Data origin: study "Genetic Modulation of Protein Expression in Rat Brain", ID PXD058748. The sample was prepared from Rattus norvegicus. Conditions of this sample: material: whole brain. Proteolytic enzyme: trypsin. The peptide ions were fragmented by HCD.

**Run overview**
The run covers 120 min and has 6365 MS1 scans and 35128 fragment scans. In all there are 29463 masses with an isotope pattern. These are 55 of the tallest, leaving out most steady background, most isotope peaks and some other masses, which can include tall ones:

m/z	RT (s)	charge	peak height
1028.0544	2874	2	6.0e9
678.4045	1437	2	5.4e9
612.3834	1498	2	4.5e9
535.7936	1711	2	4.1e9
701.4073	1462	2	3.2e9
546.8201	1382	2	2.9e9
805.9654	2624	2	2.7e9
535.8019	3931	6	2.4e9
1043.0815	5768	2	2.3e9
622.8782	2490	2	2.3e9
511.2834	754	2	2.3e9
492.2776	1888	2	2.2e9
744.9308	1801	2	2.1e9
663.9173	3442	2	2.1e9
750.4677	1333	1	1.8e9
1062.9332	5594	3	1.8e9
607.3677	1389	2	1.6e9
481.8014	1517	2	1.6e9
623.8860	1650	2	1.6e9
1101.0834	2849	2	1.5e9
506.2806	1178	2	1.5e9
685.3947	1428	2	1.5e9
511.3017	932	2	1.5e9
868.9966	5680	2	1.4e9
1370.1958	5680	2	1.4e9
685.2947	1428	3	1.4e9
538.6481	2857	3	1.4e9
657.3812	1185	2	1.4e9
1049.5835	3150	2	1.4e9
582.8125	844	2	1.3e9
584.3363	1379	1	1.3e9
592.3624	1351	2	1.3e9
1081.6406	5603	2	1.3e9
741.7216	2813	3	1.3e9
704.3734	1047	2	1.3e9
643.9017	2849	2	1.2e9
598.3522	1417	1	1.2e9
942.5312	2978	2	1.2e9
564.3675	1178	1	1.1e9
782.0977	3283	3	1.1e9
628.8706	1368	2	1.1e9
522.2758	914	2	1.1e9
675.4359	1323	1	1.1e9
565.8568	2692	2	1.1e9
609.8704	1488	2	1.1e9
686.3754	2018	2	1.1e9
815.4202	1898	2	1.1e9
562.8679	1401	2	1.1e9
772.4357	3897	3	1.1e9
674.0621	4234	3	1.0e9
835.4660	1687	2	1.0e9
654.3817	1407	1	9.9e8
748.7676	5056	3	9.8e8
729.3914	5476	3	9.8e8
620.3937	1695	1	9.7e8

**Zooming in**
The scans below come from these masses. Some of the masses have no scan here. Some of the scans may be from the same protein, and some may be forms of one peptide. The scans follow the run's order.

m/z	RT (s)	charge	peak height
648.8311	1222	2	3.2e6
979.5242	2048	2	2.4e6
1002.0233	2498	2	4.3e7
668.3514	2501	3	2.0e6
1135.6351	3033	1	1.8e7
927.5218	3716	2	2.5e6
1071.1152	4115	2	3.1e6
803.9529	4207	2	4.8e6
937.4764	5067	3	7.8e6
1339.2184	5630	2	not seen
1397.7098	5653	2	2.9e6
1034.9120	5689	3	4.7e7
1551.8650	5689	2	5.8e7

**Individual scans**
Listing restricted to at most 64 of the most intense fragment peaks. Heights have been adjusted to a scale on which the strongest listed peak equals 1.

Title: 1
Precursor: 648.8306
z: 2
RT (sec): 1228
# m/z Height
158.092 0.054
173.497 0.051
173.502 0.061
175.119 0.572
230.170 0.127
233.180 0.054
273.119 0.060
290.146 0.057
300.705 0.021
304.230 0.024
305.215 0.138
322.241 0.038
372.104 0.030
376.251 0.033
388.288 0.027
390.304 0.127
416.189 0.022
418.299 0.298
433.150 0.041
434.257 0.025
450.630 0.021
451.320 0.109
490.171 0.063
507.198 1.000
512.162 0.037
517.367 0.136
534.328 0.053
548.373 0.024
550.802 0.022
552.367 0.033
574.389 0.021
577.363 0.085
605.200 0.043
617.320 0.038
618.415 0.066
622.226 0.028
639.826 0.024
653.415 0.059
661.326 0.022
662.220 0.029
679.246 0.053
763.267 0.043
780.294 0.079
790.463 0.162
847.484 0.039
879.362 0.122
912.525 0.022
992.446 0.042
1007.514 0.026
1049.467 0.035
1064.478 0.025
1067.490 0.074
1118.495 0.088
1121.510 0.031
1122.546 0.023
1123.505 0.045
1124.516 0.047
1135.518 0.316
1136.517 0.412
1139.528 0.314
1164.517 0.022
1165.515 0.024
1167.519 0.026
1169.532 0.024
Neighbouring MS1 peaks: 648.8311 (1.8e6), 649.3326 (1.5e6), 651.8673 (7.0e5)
Marked peaks:
- 158.09: y1-NH3+
- 175.12: y1+
- 273.12: y2-NH3+
- 290.15: y2+
- 305.22: cleaved tag
- 390.30: a1+
- 418.30: b1+
- 433.15: y3-NH3+
- 490.17: y4-NH3+
- 507.20: y4+
- 517.37: b2+
- 605.20: y5-NH3+
- 618.42: b3+
- 622.23: y5+
- 639.83: parent-H2O++
- 662.22: y6-NH3+
- 679.25: y6+
- 763.27: y7-NH3+
- 780.29: y7+
- 790.46: b5+
- 847.48: b6+
- 879.36: y8+
- 1007.51: b7+
- 1122.55: b8+
Matches:
1. [TMTpro]-LVTGDGC[Carbamidomethyl]DR (99%)
From: Laminin subunit beta-2 (Lamb2, P15800)

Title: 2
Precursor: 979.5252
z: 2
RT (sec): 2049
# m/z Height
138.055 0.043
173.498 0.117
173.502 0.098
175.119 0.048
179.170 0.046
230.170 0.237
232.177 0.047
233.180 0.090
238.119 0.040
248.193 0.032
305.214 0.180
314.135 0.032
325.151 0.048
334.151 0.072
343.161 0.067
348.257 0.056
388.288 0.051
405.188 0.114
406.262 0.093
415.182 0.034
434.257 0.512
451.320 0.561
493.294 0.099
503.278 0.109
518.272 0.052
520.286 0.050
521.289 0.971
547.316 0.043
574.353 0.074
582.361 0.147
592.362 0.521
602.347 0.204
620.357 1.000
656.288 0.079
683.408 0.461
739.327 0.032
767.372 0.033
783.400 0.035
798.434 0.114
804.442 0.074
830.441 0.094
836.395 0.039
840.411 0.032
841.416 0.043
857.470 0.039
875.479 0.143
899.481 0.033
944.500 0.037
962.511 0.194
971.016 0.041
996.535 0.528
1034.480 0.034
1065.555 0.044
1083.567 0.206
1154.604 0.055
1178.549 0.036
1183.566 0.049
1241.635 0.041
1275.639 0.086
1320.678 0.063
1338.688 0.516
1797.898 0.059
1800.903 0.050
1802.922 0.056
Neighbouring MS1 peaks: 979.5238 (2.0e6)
Marked peaks:
- 305.21: cleaved tag
- 314.14: PTD internal
- 343.16: PSAS internal
- 406.26: a1+
- 415.18: PTDT internal
- 434.26: b1+
- 451.32: y1+
- 493.29: a2+
- 503.28: b2-H2O+
- 521.29: b2+
- 582.36: y2+
- 592.36: a3+
- 602.35: b3-H2O+
- 620.36: b3+
- 683.41: y3+
- 798.43: y4+
- 804.44: b5+
- 857.47: b6-H2O+
- 875.48: b6+
- 899.48: y5+
- 944.50: b7-H2O+
- 962.51: b7+
- 971.02: parent-NH3++
- 996.54: y6+
- 1065.56: y7-H2O+
- 1083.57: y7+
- 1154.60: y8+
- 1241.64: y9+
- 1275.64: b10+
- 1320.68: y10-H2O+
- 1338.69: y10+
Matches:
1. [TMTpro]-ESVPSASPTDTMK[TMTpro] (99%)
From: Vacuolar protein sorting 13 homolog D (Vps13d, A0A8I6GHP9)

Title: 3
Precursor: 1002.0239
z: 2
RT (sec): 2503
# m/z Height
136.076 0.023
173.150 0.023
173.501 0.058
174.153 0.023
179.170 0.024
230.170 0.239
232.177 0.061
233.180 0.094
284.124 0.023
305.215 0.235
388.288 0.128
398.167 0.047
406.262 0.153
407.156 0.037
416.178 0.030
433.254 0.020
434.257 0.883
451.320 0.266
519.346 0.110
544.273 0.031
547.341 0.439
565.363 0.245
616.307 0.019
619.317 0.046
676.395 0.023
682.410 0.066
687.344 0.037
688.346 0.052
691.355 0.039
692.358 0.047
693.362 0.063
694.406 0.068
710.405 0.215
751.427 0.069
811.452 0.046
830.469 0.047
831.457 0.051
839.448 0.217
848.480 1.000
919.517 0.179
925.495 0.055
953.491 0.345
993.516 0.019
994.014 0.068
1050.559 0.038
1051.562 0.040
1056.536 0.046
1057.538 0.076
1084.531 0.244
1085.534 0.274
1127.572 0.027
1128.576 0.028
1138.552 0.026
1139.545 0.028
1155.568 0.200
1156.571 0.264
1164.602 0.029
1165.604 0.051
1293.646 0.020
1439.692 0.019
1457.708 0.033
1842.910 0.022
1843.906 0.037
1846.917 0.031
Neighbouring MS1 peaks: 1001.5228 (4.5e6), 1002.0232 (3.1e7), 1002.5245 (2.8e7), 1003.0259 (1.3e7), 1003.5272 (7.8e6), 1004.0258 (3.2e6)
Marked peaks:
- 136.08: Y immonium
- 284.12: PGE internal
- 305.22: cleaved tag
- 398.17: PGEN internal
- 406.26: a1+
- 407.16: YEN internal
- 434.26: b1+
- 451.32: y1+
- 519.35: a2+
- 547.34: b2+
- 565.36: y2+
- 676.40: y3-H2O+
- 682.41: a3+
- 694.41: y3+
- 710.41: b3+
- 751.43: y4+
- 811.45: a4+
- 830.47: y5-H2O+
- 831.46: y5-NH3+
- 839.45: b4+
- 848.48: y5+
- 919.52: y6+
- 925.50: a5+
- 953.49: b5+
- 993.52: parent-NH3++
- 1050.56: y7+
- 1051.56: y7+ isotope
- 1056.54: a6+
- 1084.53: b6+
- 1085.53: b6+ isotope
- 1127.57: a7+
- 1128.58: a7+ isotope
- 1138.55: b7-NH3+
- 1155.57: b7+
- 1156.57: b7+ isotope
- 1164.60: y8+
- 1293.65: y9+
- 1439.69: y10-NH3+
Matches:
1. [TMTpro]-EIYENMAPGENK[TMTpro] (99%)
From: 26S proteasome non-ATPase regulatory subunit 2 (Psmd2, Q4FZT9)

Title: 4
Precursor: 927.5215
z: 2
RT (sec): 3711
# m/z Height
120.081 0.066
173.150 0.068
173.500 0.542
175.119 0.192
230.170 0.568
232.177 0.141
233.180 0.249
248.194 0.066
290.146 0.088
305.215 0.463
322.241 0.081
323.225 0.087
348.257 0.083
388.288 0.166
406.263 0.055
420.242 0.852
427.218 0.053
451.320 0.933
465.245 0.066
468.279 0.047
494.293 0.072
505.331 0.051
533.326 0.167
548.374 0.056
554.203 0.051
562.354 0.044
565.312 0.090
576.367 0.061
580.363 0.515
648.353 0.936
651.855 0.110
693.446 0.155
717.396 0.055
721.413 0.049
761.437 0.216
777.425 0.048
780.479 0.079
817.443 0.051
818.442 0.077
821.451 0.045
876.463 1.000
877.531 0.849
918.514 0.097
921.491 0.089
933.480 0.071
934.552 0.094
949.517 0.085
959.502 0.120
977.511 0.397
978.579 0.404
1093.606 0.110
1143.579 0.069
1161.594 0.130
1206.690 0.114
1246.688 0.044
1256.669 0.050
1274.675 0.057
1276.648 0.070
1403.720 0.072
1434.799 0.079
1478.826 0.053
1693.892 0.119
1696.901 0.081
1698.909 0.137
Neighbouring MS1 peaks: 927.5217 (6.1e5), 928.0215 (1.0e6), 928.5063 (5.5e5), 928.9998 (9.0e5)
Marked peaks:
- 305.22: cleaved tag
- 420.24: b1+
- 427.22: LDTP internal
- 451.32: y1+
- 505.33: a2+
- 533.33: b2+
- 562.35: y2-H2O+
- 580.36: y2+
- 648.35: b3+
- 693.45: y3+
- 761.44: b4+
- 780.48: y4+
- 876.46: b5+
- 877.53: y5+
- 918.51: parent-H2O++
- 949.52: a6+
- 959.50: b6-H2O+
- 977.51: b6+
- 978.58: y6+
- 1093.61: y7+
- 1143.58: b8-H2O+
- 1161.59: b8+
- 1206.69: y8+
- 1246.69: a9+
- 1256.67: b9-H2O+
- 1274.68: b9+
- 1403.72: b10+
- 1434.80: y10+
Matches:
1. [TMTpro]-DLDLDTPSIEK[TMTpro] (99%)
From: Ryanodine receptor 2 (Ryr2, B0LPN4)

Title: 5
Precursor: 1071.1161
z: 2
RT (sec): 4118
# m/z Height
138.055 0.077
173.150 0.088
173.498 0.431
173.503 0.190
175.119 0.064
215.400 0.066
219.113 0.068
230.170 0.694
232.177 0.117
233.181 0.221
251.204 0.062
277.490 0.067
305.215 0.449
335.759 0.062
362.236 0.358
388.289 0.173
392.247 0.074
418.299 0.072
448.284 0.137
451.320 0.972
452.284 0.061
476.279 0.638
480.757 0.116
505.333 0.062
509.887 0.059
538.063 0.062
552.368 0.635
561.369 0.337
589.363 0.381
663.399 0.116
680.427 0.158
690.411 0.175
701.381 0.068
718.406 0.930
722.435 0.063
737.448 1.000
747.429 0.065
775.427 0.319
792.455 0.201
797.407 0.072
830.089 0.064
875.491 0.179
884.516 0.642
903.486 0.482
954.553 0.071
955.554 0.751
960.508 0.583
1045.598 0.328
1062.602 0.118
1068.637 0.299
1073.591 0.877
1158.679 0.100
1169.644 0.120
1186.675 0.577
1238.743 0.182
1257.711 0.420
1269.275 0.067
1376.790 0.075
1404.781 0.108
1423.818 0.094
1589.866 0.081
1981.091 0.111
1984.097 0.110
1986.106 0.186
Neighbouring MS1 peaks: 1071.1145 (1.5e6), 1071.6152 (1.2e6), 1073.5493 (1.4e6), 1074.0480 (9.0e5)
Marked peaks:
- 219.11: AF internal
- 305.22: cleaved tag
- 362.24: b1+
- 448.28: a2+
- 451.32: y1+
- 476.28: b2+
- 552.37: y2+
- 561.37: a3+
- 589.36: b3+
- 663.40: y3-NH3+
- 680.43: y3+
- 690.41: a4+
- 701.38: b4-NH3+
- 718.41: b4+
- 737.45: y4+
- 747.43: a5+
- 775.43: b5+
- 875.49: a6+
- 884.52: y5+
- 903.49: b6+
- 955.55: y6+
- 960.51: b7+
- 1045.60: a8+
- 1062.60: parent-NH3++
- 1068.64: y7+
- 1073.59: b8+
- 1158.68: a9+
- 1169.64: b9-NH3+
- 1186.68: b9+
- 1238.74: y9+
- 1257.71: b10+
- 1376.79: a11+
- 1404.78: b11+
- 1423.82: y11+
- 1589.87: b13+
Matches:
1. [TMTpro]-GNLEGQGLIAFGQTK[TMTpro] (99%)
From: Solute carrier family 25 member 44 (Slc25a44, A6J675)

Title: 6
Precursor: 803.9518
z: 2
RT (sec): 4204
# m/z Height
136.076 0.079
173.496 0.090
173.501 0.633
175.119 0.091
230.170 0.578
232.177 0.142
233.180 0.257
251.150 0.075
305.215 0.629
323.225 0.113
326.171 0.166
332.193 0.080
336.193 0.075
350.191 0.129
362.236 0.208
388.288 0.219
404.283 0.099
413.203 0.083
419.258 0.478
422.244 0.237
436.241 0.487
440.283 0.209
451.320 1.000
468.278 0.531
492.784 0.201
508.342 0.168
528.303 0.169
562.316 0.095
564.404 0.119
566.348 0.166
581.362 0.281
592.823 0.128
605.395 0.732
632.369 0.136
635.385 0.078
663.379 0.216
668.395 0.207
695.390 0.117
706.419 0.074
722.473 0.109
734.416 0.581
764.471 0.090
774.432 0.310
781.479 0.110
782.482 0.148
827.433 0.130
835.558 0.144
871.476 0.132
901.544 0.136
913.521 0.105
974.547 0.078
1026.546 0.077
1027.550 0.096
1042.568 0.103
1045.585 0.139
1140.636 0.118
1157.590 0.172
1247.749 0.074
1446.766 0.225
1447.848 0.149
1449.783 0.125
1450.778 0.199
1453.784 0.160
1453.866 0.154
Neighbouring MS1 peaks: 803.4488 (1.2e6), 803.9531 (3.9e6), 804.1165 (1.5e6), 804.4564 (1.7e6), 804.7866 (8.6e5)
Marked peaks:
- 136.08: Y immonium
- 305.22: cleaved tag
- 440.28: a1+
- 451.32: y1+
- 468.28: b1+
- 566.35: y2+
- 581.36: b2+
- 668.40: b3+
- 695.39: y3+
- 781.48: b4+
- 1026.55: y6+
- 1027.55: y6+ isotope
Matches:
1. [TMTpro]-YLSLMEDK[TMTpro] (99%)
From: Ryanodine receptor 2 (Ryr2, B0LPN4)
Likely co-fragmented peptide: [TMTpro]-NPFAHLAEPLDPAQPGK[TMTpro], 3+, precursor 804.12. Ions: y2+ 508.34, y3+ 605.40, b3+ 663.38, b4+ 734.42, b5+ 871.48, y6+ 901.54

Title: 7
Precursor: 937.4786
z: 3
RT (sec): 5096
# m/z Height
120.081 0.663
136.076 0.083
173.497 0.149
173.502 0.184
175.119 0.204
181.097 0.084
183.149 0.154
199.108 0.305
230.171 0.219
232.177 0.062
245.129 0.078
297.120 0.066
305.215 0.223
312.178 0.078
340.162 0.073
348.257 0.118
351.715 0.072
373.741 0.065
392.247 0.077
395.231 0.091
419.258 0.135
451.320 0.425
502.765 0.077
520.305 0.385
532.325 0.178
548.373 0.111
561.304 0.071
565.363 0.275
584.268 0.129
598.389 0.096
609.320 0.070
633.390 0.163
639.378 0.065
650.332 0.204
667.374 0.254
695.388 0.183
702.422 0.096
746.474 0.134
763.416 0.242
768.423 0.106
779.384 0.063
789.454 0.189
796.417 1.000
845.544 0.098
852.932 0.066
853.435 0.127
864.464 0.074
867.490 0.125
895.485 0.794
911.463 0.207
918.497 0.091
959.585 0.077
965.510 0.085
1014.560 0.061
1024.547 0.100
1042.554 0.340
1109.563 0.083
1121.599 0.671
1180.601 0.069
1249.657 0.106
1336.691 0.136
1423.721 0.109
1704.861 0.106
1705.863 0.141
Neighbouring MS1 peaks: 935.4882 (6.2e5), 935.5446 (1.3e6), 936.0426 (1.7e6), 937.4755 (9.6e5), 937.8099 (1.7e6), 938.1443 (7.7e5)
Marked peaks:
- 120.08: F immonium
- 136.08: Y immonium
- 175.12: y1+
- 245.13: FP internal
- 305.22: cleaved tag
- 419.26: b1+
- 520.31: b2+
- 532.33: y4+
- 561.30: y9++
- 639.38: a3+
- 667.37: b3+
- 695.39: y5+
- 768.42: a4+
- 779.38: b4-NH3+
- 796.42: b4+
- 867.49: a5+
- 895.49: b5+
- 911.46: y7+
- 1014.56: a6+
- 1024.55: y8+
- 1042.55: b6+
- 1121.60: y9+
- 1249.66: y11+
- 1336.69: y12+
- 1423.72: y13+
- 1704.86: y16-CH4SO+
- 1705.86: y16-CH4SO+ isotope
Matches:
1. [TMTpro]-NTFEVFPM[Oxidation]TSSGAPISEYPFIR (90%)
From: Disco-interacting protein 2 homolog C (Dip2c, D3ZZB0)

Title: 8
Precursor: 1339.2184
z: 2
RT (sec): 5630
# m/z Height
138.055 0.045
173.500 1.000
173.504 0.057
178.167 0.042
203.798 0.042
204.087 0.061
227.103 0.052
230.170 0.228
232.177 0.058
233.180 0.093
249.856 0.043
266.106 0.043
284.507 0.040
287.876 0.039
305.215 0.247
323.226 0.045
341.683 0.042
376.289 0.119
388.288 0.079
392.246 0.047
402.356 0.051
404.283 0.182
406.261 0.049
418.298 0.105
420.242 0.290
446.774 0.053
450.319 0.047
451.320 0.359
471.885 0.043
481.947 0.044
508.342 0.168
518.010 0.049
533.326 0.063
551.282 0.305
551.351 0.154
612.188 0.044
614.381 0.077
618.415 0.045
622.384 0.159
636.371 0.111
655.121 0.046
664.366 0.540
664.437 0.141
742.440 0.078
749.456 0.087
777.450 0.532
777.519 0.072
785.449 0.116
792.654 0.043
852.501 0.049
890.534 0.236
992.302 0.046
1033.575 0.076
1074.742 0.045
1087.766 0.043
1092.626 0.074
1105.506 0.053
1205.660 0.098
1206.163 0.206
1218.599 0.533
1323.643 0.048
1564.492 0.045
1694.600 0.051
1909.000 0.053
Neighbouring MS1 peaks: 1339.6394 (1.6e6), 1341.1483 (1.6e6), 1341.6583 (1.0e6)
Marked peaks:
- 305.22: cleaved tag
- 392.25: a1+
- 420.24: b1+
- 451.32: y1+
- 508.34: y2+
- 551.28: b2+
- 622.38: y3+
- 636.37: a3+
- 664.37: b3+
- 749.46: a4+
- 777.45: b4+
- 785.45: y4+
- 890.53: b5+
Matches:
1. [TMTpro]-DMIILPEM[Oxidation]VGSMVGVYNGK[TMTpro] (65%)
2. [TMTpro]-DMIILPEMVGSM[Oxidation]VGVYNGK[TMTpro] (30%)
From: Small ribosomal subunit protein uS19 (Rps15, P62845)

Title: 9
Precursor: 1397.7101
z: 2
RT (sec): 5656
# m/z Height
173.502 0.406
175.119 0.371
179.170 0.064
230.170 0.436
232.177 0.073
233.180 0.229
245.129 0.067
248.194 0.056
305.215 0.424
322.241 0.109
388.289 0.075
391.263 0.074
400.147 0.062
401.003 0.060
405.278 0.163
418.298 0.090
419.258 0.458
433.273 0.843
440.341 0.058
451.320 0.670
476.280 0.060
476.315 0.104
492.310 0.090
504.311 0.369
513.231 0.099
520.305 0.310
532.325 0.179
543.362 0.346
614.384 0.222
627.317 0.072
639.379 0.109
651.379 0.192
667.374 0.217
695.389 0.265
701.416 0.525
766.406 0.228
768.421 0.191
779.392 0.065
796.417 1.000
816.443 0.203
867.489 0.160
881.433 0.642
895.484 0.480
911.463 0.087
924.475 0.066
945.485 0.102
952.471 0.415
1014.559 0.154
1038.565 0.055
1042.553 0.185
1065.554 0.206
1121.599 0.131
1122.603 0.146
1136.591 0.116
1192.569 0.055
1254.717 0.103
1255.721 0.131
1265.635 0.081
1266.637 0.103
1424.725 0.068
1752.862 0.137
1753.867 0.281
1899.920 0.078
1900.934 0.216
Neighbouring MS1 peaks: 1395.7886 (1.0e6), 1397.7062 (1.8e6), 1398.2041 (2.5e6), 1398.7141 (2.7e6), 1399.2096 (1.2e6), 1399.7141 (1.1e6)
Compared with scan 7, this peptide measures about 16.01 Da lighter. The peaks in common include that scan's b4+, b5+, b6+, y1+, y4+, y5+, y7+ and y9+.
Marked peaks:
- 175.12: y1+
- 305.22: cleaved tag
- 391.26: a1+
- 419.26: b1+
- 492.31: a2+
- 520.31: b2+
- 532.33: y4+
- 639.38: a3+
- 667.37: b3+
- 695.39: y5+
- 768.42: a4+
- 779.39: b4-NH3+
- 796.42: b4+
- 867.49: a5+
- 895.48: b5+
- 911.46: y7+
- 1014.56: a6+
- 1042.55: b6+
- 1121.60: y9+
- 1122.60: y9+ isotope
- 1752.86: y16+
- 1753.87: y16+ isotope
- 1899.92: y17+
Matches:
1. [TMTpro]-NTFEVFPMTSSGAPISEYPFIR (99%)
From: Disco-interacting protein 2 homolog C (Dip2c, D3ZZB0)

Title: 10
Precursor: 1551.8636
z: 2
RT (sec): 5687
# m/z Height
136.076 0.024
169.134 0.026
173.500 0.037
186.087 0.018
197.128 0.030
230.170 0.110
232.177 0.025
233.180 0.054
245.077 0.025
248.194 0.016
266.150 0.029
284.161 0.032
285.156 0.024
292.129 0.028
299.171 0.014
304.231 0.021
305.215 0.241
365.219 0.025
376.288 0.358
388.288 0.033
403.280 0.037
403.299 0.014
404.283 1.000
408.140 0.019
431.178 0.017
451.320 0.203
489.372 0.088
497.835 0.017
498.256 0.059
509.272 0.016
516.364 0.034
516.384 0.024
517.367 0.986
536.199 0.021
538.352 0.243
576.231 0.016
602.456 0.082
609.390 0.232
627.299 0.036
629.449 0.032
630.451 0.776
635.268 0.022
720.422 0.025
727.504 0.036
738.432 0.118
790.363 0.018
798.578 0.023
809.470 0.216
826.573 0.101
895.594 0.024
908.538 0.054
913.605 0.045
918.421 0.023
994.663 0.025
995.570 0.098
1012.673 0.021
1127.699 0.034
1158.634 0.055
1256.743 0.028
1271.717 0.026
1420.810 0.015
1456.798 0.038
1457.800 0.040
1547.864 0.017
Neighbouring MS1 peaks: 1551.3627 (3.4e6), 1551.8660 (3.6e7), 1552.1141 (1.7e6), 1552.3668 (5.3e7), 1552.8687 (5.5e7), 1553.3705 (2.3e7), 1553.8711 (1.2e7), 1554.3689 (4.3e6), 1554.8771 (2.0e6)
Marked peaks:
- 136.08: Y immonium
- 169.13: PV-CO internal
- 186.09: GQ internal
- 197.13: PV internal
- 245.08: DE internal
- 266.15: PVS-H2O internal
- 284.16: PVS internal
- 285.16: QVG internal
- 292.13: YQ internal
- 299.17: GQL internal
- 305.22: cleaved tag
- 376.29: a1+
- 404.28: b1+
- 408.14: DEY internal
- 431.18: SVDE internal
- 451.32: y1+
- 489.37: a2+
- 498.26: PVSVD internal
- 517.37: b2+
- 536.20: DEYQ internal
- 538.35: y2+
- 602.46: a3+
- 609.39: y3+
- 627.30: PVSVDE internal
- 630.45: b3+
- 720.42: y4-H2O+
- 727.50: b4+
- 738.43: y4+
- 798.58: a5+
- 809.47: y5+
- 826.57: b5+
- 895.59: b6-H2O+
- 908.54: y6+
- 913.61: b6+
- 994.66: b7-H2O+
- 995.57: y7+
- 1012.67: b7+
- 1127.70: b8+
- 1158.63: y8+
- 1256.74: b9+
- 1271.72: y9+
- 1456.80: y11+
- 1457.80: y11+ isotope
- 1547.86: b11+
Matches:
1. [TMTpro]-VILPVSVDEYQVGQLYSVAEASK[TMTpro] (99%)
From: Phosphatidylinositol transfer protein alpha isoform (Pitpna, P16446)

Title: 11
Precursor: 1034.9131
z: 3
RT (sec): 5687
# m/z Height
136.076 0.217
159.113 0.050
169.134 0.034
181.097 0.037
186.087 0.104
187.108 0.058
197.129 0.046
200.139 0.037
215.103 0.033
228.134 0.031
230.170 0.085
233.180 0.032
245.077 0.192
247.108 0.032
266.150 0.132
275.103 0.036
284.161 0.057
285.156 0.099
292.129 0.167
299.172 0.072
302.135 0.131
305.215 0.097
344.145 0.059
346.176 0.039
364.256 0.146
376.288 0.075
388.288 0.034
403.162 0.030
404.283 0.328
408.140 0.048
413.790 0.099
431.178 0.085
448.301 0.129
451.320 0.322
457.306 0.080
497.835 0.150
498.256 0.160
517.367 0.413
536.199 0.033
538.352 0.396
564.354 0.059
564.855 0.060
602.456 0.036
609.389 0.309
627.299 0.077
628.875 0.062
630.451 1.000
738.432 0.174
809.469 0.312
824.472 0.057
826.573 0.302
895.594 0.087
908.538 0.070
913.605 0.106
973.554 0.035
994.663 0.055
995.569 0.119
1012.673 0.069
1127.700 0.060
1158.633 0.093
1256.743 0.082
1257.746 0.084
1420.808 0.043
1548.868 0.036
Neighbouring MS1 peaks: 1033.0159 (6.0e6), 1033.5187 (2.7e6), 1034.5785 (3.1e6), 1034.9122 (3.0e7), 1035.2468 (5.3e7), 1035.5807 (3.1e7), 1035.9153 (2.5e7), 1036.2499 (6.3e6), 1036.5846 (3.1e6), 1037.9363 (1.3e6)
Same neutral mass as scan 10, at another charge and at about the same time. Recurring here: scan 10's y1+, y2+, y3+, y4+, y5+, y6+, y7+ and y8+.
Marked peaks:
- 136.08: Y immonium
- 159.11: VS-CO internal
- 169.13: PV-CO internal
- 186.09: GQ internal
- 187.11: VS internal
- 197.13: PV internal
- 200.14: QV-CO internal
- 215.10: VD internal
- 228.13: QV internal
- 245.08: DE internal
- 266.15: PVS-H2O internal
- 284.16: PVS internal
- 285.16: QVG internal
- 292.13: YQ internal
- 299.17: GQL internal
- 302.14: SVD internal
- 305.22: cleaved tag
- 344.15: VDE internal
- 376.29: a1+
- 404.28: b1+
- 408.14: DEY internal
- 431.18: SVDE internal
- 451.32: y1+
- 498.26: PVSVD internal
- 517.37: b2+
- 536.20: DEYQ internal
- 538.35: y2+
- 602.46: a3+
- 609.39: y3+
- 627.30: PVSVDE internal
- 630.45: b3+
- 738.43: y4+
- 809.47: y5+
- 826.57: b5+
- 895.59: b6-H2O+
- 908.54: y6+
- 913.61: b6+
- 994.66: b7-H2O+
- 995.57: y7+
- 1012.67: b7+
- 1127.70: b8+
- 1158.63: y8+
- 1256.74: b9+
- 1257.75: b9+ isotope
Matches:
1. [TMTpro]-VILPVSVDEYQVGQLYSVAEASK[TMTpro] (99%)
From: Phosphatidylinositol transfer protein alpha isoform (Pitpna, P16446)

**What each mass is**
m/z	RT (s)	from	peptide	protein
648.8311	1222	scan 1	[TMTpro]-LVTGDGC[Carbamidomethyl]DR	Lamb2
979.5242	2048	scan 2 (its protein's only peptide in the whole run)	[TMTpro]-ESVPSASPTDTMK[TMTpro]	Vps13d (rests on one peptide)
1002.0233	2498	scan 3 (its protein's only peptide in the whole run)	[TMTpro]-EIYENMAPGENK[TMTpro]	Psmd2 (rests on one peptide)
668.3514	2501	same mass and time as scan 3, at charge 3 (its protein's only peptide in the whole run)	[TMTpro]-EIYENMAPGENK[TMTpro]	Psmd2 (rests on one peptide)
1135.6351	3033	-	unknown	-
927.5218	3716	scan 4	[TMTpro]-DLDLDTPSIEK[TMTpro]	Ryr2
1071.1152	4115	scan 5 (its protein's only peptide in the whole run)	[TMTpro]-GNLEGQGLIAFGQTK[TMTpro]	Slc25a44 (rests on one peptide)
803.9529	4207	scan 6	[TMTpro]-YLSLMEDK[TMTpro]	Ryr2
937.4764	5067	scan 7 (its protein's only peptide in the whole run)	[TMTpro]-NTFEVFPM[Oxidation]TSSGAPISEYPFIR	Dip2c (rests on one peptide)
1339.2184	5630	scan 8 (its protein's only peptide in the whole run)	[TMTpro]-DMIILPEM[Oxidation]VGSMVGVYNGK[TMTpro] (site uncertain)	Rps15 (rests on one peptide)
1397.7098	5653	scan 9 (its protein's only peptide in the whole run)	[TMTpro]-NTFEVFPMTSSGAPISEYPFIR	Dip2c (rests on one peptide)
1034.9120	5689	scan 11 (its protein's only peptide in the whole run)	[TMTpro]-VILPVSVDEYQVGQLYSVAEASK[TMTpro]	Pitpna (rests on one peptide)
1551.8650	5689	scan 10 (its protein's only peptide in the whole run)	[TMTpro]-VILPVSVDEYQVGQLYSVAEASK[TMTpro]	Pitpna (rests on one peptide)

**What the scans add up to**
- Scans 4 and 6: 2 peptides of Ryanodine receptor 2 (Ryr2, B0LPN4). These scans cover residues 298-305 and 2901-2911 of its 4955 residues.